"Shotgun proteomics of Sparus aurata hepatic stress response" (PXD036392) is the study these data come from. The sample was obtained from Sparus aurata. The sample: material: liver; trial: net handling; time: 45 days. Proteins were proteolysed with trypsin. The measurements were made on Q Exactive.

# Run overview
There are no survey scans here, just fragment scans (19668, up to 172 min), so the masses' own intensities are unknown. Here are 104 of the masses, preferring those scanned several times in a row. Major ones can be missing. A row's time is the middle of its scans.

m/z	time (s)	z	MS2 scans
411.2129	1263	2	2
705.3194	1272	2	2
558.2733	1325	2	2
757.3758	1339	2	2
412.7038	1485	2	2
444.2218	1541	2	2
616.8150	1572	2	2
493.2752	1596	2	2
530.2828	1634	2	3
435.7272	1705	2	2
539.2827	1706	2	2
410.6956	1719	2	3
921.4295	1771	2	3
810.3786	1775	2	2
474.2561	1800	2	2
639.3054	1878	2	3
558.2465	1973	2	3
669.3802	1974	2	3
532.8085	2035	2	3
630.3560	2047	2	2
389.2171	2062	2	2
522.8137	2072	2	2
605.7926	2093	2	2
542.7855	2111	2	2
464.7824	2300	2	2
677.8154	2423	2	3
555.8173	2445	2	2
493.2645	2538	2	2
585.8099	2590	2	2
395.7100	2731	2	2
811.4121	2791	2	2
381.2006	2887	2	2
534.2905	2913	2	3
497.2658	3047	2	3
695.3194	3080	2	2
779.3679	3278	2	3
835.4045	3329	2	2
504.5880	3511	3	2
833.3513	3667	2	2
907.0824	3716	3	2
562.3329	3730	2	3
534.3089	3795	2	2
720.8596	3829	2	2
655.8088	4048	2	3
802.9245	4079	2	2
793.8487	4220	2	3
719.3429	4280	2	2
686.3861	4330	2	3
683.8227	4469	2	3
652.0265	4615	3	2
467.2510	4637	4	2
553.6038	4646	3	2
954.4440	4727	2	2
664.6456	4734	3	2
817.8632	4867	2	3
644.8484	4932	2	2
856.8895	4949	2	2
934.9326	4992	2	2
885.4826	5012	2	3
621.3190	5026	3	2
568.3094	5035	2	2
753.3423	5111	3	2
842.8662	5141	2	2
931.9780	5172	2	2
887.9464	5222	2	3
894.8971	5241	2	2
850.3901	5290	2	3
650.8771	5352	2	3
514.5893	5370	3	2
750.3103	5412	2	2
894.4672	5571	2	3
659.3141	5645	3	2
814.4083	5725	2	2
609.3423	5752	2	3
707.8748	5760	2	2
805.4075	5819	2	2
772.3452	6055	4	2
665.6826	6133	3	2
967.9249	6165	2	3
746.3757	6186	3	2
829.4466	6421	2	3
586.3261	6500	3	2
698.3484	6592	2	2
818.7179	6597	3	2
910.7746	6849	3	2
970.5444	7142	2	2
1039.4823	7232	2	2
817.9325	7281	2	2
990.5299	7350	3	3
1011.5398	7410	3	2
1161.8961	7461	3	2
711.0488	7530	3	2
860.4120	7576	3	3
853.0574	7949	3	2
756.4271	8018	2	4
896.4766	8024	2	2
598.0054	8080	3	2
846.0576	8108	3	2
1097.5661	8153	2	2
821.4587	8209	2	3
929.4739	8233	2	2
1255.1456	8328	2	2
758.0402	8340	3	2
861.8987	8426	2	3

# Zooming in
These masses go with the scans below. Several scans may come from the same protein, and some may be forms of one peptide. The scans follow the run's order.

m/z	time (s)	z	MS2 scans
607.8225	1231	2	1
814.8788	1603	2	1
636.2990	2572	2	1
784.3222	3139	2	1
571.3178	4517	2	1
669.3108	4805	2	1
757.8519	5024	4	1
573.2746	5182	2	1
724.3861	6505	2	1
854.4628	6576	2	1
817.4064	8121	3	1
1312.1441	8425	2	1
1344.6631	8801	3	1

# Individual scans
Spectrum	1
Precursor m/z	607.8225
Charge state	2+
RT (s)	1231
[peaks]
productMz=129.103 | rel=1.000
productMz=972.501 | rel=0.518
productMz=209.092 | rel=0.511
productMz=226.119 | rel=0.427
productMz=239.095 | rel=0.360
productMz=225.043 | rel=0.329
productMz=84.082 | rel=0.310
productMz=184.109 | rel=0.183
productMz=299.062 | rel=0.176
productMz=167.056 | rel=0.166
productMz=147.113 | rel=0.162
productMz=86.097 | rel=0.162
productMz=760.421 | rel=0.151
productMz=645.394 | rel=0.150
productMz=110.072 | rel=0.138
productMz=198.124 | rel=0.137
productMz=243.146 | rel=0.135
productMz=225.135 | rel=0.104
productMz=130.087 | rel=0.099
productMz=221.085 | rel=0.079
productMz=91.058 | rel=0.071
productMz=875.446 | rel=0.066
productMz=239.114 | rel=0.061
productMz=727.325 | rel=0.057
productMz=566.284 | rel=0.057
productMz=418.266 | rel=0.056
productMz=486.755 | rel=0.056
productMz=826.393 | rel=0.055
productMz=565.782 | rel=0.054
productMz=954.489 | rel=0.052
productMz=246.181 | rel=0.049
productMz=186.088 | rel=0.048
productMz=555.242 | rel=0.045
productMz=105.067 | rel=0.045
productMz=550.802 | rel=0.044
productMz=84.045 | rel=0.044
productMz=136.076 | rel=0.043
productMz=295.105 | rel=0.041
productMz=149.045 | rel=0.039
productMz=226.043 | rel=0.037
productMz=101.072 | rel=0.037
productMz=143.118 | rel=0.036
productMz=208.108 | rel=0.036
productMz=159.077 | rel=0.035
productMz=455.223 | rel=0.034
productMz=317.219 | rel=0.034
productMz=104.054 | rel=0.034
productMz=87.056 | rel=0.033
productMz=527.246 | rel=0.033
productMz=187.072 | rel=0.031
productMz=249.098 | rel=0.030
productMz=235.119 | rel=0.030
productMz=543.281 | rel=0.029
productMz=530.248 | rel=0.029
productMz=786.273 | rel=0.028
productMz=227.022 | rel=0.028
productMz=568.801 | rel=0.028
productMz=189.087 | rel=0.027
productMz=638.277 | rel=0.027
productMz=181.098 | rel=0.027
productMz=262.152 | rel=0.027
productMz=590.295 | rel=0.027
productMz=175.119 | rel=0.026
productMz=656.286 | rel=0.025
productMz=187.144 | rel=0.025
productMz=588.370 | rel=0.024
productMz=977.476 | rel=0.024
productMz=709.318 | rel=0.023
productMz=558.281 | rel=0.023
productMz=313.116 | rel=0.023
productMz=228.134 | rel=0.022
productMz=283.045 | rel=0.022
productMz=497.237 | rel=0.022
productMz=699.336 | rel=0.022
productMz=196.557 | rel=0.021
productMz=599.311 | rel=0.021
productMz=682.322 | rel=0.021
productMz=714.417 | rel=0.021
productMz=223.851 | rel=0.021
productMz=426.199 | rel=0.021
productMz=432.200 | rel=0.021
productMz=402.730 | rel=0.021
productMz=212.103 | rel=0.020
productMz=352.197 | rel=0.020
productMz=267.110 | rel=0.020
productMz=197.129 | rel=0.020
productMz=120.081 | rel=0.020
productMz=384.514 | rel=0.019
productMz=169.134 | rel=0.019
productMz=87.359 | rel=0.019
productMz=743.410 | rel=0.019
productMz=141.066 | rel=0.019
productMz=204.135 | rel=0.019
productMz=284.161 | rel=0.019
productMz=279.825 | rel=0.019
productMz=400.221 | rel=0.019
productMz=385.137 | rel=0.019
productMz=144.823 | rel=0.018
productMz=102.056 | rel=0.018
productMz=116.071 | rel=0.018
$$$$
Fragment ions: 84.08 -> imm. K-NH3; 86.10 -> imm. L/I; 87.06 -> a1; 129.10 -> y1-H2O; 130.09 -> y1-NH3; 147.11 -> y1; 225.14 -> b2-H2O; 226.12 -> b2-NH3; 228.13 -> int(GGI); 243.15 -> b2; 246.18 -> y2; 317.22 -> y3; 385.14 -> int(PDN[Deamidated]G); 418.27 -> y4; 455.22 -> b4; 486.76 -> y10 2+; 550.80 -> y11 2+; 555.24 -> int(PDN[Deamidated]GGI); 588.37 -> y6; 599.31 -> precursor-NH3 2+; 645.39 -> y7; 760.42 -> y8; 875.45 -> y9; 954.49 -> y10-H2O; 972.50 -> y10
Sequences that fit:
* NKPDN[Deamidated]GGITAVK | 0.99
Protein: Histidine ammonia-lyase (HAL, A0A671U271)

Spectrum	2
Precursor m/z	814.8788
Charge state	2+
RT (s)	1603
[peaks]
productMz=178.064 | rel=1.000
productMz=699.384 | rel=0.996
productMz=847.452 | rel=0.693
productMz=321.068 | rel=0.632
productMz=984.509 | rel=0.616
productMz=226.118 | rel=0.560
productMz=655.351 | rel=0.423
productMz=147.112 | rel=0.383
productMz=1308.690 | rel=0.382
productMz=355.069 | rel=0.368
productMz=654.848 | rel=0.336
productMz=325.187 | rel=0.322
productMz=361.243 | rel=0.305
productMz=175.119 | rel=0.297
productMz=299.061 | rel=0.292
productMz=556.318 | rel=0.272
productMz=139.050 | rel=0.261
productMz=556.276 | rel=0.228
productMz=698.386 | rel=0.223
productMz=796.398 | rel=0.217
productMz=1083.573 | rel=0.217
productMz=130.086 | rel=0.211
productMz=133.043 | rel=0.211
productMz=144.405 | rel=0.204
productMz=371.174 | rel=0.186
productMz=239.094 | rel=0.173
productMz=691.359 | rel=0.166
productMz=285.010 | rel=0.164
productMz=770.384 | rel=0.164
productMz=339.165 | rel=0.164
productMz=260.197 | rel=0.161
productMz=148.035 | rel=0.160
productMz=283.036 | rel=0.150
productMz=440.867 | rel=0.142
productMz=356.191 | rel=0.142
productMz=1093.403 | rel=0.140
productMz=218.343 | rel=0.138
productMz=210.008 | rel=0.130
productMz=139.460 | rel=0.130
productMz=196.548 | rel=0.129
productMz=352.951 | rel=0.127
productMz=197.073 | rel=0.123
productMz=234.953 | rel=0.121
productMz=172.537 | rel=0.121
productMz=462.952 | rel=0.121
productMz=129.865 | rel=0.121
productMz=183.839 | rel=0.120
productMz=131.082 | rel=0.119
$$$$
Fragment ions: 130.09 -> y1-NH3; 133.04 -> a1; 147.11 -> y1; 260.20 -> y2; 321.07 -> b2; 325.19 -> int(PQV); 361.24 -> y3; 654.85 -> y12 2+; 655.35 -> y12 2+ iso1; 691.36 -> y6; 847.45 -> y8; 984.51 -> y9; 1083.57 -> y10; 1308.69 -> y12
Sequences that fit:
* C[Carbamidomethyl]C[Carbamidomethyl]PQVHGVTNDTIK | 0.99
Protein: Histidine ammonia-lyase (HAL, A0A671U271)

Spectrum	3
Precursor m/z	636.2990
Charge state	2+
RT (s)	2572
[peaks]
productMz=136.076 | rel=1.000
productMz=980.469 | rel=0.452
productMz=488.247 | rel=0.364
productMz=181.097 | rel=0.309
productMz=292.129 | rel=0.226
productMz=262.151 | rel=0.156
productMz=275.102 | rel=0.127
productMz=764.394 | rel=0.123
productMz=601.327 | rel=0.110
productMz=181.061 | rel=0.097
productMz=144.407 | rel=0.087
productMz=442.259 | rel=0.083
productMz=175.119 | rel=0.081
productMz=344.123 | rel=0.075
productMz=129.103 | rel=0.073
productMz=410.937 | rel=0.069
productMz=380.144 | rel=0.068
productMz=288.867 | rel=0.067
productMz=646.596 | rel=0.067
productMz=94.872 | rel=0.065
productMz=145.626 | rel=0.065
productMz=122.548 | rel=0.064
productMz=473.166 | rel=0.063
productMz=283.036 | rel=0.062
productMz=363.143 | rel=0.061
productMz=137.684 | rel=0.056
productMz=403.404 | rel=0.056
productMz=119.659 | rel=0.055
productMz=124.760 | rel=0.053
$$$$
Fragment ions: 136.08 -> imm. Y; 175.12 -> y1; 262.15 -> y2; 275.10 -> b2-NH3; 292.13 -> b2; 380.14 -> int(SEY); 488.25 -> y4; 601.33 -> y5; 764.39 -> y6; 980.47 -> y8
Sequences that fit:
* YQSEYIPESR | 0.99
Protein: Histidine ammonia-lyase (HAL, A0A671U271)

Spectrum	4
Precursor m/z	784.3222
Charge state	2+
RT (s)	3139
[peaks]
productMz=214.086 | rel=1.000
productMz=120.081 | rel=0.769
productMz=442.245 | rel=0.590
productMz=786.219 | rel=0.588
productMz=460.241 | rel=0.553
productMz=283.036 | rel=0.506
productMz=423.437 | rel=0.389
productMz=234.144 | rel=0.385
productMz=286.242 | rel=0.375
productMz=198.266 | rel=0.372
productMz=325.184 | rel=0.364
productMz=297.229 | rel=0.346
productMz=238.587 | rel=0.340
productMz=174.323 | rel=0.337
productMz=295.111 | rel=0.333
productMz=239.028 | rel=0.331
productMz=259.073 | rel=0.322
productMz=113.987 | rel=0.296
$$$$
Fragment ions: 120.08 -> imm. F; 234.14 -> y2; 295.11 -> b2
Sequences that fit:
* FM[Oxidation]EQQGFGDDYSK | 0.60
Protein: Beta-hexosaminidase (HEXB, A0A671W3X0), if the peptide is right

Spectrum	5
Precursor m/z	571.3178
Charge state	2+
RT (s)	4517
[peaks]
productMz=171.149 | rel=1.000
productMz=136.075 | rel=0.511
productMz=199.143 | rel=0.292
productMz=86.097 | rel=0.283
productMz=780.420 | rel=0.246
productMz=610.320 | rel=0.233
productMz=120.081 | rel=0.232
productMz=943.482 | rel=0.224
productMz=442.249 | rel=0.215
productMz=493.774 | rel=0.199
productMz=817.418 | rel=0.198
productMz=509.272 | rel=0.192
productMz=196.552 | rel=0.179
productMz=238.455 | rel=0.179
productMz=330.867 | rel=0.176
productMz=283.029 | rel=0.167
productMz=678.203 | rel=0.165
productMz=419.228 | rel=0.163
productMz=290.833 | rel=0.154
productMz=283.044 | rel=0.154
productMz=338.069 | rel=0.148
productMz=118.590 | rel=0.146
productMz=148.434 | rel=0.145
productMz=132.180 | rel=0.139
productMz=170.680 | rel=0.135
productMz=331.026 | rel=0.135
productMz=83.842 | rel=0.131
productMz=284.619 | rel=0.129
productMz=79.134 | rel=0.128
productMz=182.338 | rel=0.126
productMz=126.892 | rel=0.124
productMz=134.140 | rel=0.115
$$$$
Fragment ions: 86.10 -> imm. L/I; 120.08 -> imm. F; 136.08 -> imm. Y; 171.15 -> a2; 199.14 -> b2; 419.23 -> b4; 509.27 -> y5; 610.32 -> y6; 780.42 -> y8; 943.48 -> y9
Sequences that fit:
* VVYGITTGFGK | 0.99
Protein: Histidine ammonia-lyase (HAL, A0A671U271)

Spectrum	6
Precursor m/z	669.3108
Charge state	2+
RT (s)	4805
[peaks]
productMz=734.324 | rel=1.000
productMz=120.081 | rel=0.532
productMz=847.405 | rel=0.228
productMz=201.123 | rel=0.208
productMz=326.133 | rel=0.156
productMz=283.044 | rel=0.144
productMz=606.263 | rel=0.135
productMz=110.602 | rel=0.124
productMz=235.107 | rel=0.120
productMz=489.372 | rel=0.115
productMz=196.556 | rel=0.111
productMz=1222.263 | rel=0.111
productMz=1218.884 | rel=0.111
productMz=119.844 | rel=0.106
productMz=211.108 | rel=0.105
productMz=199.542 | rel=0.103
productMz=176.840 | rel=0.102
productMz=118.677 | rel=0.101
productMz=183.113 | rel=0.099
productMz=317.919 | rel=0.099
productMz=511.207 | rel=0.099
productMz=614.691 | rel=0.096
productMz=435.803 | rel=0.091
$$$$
Fragment ions: 120.08 -> imm. F; 201.12 -> a2; 211.11 -> b2-H2O; 326.13 -> b3-H2O; 606.26 -> y5; 734.32 -> y7; 847.41 -> y8
Sequences that fit:
* EVDFIGAAEAC[Carbamidomethyl]R | 0.90
Protein: Leukocyte elastase inhibitor (SERPINB1, A0A671VW89)

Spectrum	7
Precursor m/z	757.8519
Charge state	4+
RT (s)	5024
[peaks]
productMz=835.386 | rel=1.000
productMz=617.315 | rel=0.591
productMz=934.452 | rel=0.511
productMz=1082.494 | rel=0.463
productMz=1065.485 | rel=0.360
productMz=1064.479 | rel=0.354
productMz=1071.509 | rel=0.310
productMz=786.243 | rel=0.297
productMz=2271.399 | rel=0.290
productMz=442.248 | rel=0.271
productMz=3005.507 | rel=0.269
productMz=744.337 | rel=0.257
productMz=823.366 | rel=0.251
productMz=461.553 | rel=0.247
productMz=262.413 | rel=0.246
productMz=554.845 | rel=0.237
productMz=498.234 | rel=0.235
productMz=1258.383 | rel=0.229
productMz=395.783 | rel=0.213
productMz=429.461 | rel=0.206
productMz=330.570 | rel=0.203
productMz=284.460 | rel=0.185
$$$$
Fragment ions: 498.23 -> b9 2+; 617.32 -> y6; 744.34 -> y14 2+; 823.37 -> y16 2+; 835.39 -> y8; 934.45 -> y9; 1064.48 -> b10-H2O; 1065.49 -> b10-H2O iso1; 1071.51 -> y10; 1082.49 -> b10
Sequences that fit:
* VLC[Carbamidomethyl]HPSSVDSLSTSAATEDHVSMGGWAAR | 0.90
Protein: Histidine ammonia-lyase (HAL, A0A671U271)

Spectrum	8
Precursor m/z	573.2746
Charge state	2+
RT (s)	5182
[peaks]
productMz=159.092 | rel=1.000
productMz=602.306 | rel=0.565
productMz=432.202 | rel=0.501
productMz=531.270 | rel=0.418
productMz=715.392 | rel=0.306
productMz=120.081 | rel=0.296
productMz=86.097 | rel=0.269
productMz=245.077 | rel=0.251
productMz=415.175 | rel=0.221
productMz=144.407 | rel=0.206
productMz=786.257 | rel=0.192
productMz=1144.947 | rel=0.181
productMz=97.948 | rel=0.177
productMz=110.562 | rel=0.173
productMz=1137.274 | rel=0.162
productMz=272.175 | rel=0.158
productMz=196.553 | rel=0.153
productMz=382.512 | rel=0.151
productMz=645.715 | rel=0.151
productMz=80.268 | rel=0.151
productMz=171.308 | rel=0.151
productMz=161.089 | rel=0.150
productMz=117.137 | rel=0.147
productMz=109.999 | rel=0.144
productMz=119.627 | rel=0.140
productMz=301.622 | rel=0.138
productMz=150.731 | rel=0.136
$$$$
Fragment ions: 86.10 -> imm. L/I; 159.09 -> imm. W; 245.08 -> b2; 415.18 -> y3-NH3; 432.20 -> y3; 531.27 -> y4; 602.31 -> y5; 715.39 -> y6
Sequences that fit:
* DEWLAVPC[Carbamidomethyl]R | 0.99
Protein: Histidine ammonia-lyase (HAL, A0A671U271)

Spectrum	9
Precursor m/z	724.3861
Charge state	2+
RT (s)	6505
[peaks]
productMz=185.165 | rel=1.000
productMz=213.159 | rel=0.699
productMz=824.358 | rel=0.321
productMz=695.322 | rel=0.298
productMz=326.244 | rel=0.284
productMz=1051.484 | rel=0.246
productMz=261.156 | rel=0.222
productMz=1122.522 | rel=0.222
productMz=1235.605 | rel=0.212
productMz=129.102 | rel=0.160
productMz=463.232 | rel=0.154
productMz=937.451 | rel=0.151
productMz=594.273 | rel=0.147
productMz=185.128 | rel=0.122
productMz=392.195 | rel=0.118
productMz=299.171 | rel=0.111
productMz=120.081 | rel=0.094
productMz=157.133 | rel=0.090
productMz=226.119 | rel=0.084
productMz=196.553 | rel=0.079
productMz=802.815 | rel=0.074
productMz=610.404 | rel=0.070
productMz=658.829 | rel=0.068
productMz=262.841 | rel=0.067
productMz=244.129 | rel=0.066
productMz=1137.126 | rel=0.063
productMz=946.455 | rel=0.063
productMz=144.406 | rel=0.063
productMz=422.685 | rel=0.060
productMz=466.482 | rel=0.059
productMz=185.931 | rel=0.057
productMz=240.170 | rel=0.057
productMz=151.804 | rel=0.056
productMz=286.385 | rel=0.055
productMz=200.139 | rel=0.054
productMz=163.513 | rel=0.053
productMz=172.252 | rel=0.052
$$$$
Fragment ions: 129.10 -> y1-H2O; 157.13 -> int(LA-CO); 185.13 -> int(LA); 185.17 -> a2; 213.16 -> b2; 244.13 -> y2-NH3; 261.16 -> y2; 299.17 -> int(LAN); 326.24 -> b3; 392.20 -> y3; 463.23 -> y4; 594.27 -> y5; 695.32 -> y6; 824.36 -> y7; 937.45 -> y8; 1051.48 -> y9; 1122.52 -> y10; 1235.61 -> y11
Sequences that fit:
* VILANLETMAMNK | 0.99
Protein: Beta-hexosaminidase (HEXB, A0A671W3X0)

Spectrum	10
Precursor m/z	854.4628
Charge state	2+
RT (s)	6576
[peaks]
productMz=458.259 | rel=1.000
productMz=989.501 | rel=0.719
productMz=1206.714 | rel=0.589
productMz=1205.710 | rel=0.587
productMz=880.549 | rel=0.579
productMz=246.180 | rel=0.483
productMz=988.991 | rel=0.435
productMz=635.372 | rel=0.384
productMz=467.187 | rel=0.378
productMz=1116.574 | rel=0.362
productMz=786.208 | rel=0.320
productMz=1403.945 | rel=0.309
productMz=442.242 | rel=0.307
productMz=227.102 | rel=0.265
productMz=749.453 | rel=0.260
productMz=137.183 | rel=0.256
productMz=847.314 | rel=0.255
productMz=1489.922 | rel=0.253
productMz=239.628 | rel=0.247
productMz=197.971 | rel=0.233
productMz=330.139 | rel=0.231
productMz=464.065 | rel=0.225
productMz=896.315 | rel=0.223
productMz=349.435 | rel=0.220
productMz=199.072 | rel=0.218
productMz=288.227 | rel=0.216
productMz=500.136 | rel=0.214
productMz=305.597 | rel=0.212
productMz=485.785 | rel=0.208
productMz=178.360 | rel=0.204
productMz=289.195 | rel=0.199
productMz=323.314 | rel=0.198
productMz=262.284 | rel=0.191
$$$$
Fragment ions: 246.18 -> y2; 458.26 -> y4; 635.37 -> int(PEVPIV); 880.55 -> y8; 1205.71 -> y11; 1206.71 -> y11 iso1
Sequences that fit:
* SADGATPEVPIVIPDVK | 0.90
Protein: cAMP-dependent protein kinase catalytic subunit alpha (prkacaa, A0A671YYW3)

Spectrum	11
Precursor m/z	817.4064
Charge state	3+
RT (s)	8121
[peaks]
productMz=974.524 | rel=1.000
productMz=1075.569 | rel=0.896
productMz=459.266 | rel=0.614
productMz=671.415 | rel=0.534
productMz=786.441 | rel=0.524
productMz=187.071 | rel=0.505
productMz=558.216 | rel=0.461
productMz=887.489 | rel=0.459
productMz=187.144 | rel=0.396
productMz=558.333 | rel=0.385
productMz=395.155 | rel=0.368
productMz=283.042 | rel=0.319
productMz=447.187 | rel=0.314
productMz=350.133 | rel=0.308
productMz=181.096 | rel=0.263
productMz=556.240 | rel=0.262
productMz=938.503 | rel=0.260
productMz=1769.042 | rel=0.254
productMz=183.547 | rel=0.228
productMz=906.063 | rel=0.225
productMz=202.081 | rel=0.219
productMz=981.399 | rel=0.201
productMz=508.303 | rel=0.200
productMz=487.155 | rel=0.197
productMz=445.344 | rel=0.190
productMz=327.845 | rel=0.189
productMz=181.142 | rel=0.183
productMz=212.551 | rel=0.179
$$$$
Fragment ions: 187.07 -> int(GE); 202.08 -> int(NS); 350.13 -> int(GEY); 395.16 -> b4-H2O; 447.19 -> int(PGEY); 459.27 -> y4; 558.22 -> b5-H2O; 558.33 -> y5; 671.42 -> y6; 786.44 -> y7; 887.49 -> y8; 974.52 -> y9; 1075.57 -> y10
Sequences that fit:
* EPGEYISLDGNSLTSTDLVNLGR | 0.90
Protein: Histidine ammonia-lyase (HAL, A0A671U271)

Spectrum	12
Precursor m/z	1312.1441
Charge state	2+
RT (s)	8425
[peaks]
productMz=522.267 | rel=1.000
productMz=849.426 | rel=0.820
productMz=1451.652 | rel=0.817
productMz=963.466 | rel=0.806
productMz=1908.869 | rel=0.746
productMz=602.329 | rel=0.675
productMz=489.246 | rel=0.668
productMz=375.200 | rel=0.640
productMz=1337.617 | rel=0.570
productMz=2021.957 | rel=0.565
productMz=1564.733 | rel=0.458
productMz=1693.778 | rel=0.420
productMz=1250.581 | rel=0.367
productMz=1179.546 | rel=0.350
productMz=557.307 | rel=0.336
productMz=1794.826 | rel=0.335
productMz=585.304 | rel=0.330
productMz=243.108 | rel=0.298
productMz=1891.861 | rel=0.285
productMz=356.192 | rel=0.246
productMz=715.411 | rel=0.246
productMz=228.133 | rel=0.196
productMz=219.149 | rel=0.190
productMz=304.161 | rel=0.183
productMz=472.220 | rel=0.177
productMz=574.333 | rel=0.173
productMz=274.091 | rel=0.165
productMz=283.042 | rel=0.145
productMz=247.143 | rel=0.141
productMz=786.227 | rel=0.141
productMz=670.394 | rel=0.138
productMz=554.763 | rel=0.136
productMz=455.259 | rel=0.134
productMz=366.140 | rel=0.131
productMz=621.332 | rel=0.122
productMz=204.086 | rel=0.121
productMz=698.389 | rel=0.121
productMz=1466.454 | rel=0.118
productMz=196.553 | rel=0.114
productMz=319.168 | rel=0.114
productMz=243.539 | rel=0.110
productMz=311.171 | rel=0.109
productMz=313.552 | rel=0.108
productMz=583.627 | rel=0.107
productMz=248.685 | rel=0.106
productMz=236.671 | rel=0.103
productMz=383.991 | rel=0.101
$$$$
Fragment ions: 219.15 -> a2; 228.13 -> int(VQ); 243.11 -> int(QN); 247.14 -> b2; 304.16 -> y2; 356.19 -> int(QNI); 375.20 -> b3; 455.26 -> int(VQNI); 472.22 -> b4-NH3; 489.25 -> b4; 522.27 -> y4; 574.33 -> a5; 585.30 -> b5-NH3; 602.33 -> b5; 621.33 -> y5; 698.39 -> b6-NH3; 715.41 -> b6; 849.43 -> y7; 963.47 -> y8; 1179.55 -> y10; 1250.58 -> y11; 1337.62 -> y12; 1451.65 -> y13; 1564.73 -> y14; 1693.78 -> y15; 1794.83 -> y16; 1891.86 -> y17-NH3; 1908.87 -> y17; 2021.96 -> y18
Sequences that fit:
* FVQNIINTEINSATDNPMVFAER | 0.99
Protein: Histidine ammonia-lyase (HAL, A0A671U271)

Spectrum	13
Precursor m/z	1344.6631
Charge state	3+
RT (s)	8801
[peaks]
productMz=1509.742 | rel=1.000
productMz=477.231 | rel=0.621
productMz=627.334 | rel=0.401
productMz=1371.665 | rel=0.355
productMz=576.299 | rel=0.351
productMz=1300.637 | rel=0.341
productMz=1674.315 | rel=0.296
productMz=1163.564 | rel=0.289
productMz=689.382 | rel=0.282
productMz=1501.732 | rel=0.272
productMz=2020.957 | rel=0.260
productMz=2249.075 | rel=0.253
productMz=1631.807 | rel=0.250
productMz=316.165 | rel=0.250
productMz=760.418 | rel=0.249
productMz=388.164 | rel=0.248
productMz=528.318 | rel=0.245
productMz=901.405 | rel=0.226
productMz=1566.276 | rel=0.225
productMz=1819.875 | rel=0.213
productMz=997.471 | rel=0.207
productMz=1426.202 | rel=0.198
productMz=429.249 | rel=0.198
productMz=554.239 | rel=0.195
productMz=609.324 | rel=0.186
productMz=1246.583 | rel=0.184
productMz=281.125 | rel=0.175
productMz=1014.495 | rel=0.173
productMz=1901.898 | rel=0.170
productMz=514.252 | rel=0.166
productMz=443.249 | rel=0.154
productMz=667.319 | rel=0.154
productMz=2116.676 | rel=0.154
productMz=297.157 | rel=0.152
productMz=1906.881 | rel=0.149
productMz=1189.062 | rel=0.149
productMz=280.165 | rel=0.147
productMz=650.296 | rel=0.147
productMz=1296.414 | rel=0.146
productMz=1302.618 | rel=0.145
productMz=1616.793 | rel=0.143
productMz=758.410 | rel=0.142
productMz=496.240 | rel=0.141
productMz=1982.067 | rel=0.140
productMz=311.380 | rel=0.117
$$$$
Fragment ions: 316.17 -> int(PAF); 388.16 -> b3; 429.25 -> int(LPAF); 443.25 -> int(LSEL); 477.23 -> y4; 514.25 -> int(PSLSE); 528.32 -> int(PAFLV); 554.24 -> b5-H2O; 576.30 -> y5; 627.33 -> int(PSLSEL); 667.32 -> b6-H2O; 689.38 -> y6; 760.42 -> y7; 901.41 -> b8; 997.47 -> b9-NH3; 1014.50 -> b9; 1163.56 -> y11; 1189.06 -> y23 2+; 1300.64 -> y12; 1371.67 -> y13; 1426.20 -> b27-H2O 2+; 1509.74 -> y29 2+; 1566.28 -> y30 2+; 1674.32 -> y32 2+; 1819.88 -> y17; 2020.96 -> y19
Sequences that fit:
* LC[Carbamidomethyl]NPSLSELPAFLVNEGGLNSGFMIAHC[Carbamidomethyl]TAAALVSENK | 0.90
Protein: Histidine ammonia-lyase (HAL, A0A671U271)

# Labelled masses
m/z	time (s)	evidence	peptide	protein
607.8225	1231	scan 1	NKPDN[Deamidated]GGITAVK	HAL
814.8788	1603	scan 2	C[Carbamidomethyl]C[Carbamidomethyl]PQVHGVTNDTIK	HAL
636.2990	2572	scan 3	YQSEYIPESR	HAL
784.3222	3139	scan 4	FM[Oxidation]EQQGFGDDYSK (uncertain)	HEXB, if the peptide is right
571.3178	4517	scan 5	VVYGITTGFGK	HAL
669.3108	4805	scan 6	EVDFIGAAEAC[Carbamidomethyl]R	SERPINB1
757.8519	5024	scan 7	VLC[Carbamidomethyl]HPSSVDSLSTSAATEDHVSMGGWAAR	HAL
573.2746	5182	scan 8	DEWLAVPC[Carbamidomethyl]R	HAL
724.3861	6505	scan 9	VILANLETMAMNK	HEXB
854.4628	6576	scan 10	SADGATPEVPIVIPDVK	prkacaa
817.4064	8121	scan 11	EPGEYISLDGNSLTSTDLVNLGR	HAL
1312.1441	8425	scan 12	FVQNIINTEINSATDNPMVFAER	HAL
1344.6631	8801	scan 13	LC[Carbamidomethyl]NPSLSELPAFLVNEGGLNSGFMIAHC[Carbamidomethyl]TAAALVSENK	HAL

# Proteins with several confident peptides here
- Scans 1, 2, 3, 5, 7, 8, 11, 12 and 13: 9 peptides of Histidine ammonia-lyase (HAL, A0A671U271). These scans cover residues 10-18, 38-49, 109-131, 192-202, 429-465, 504-570 and 653-662 of its 684 residues.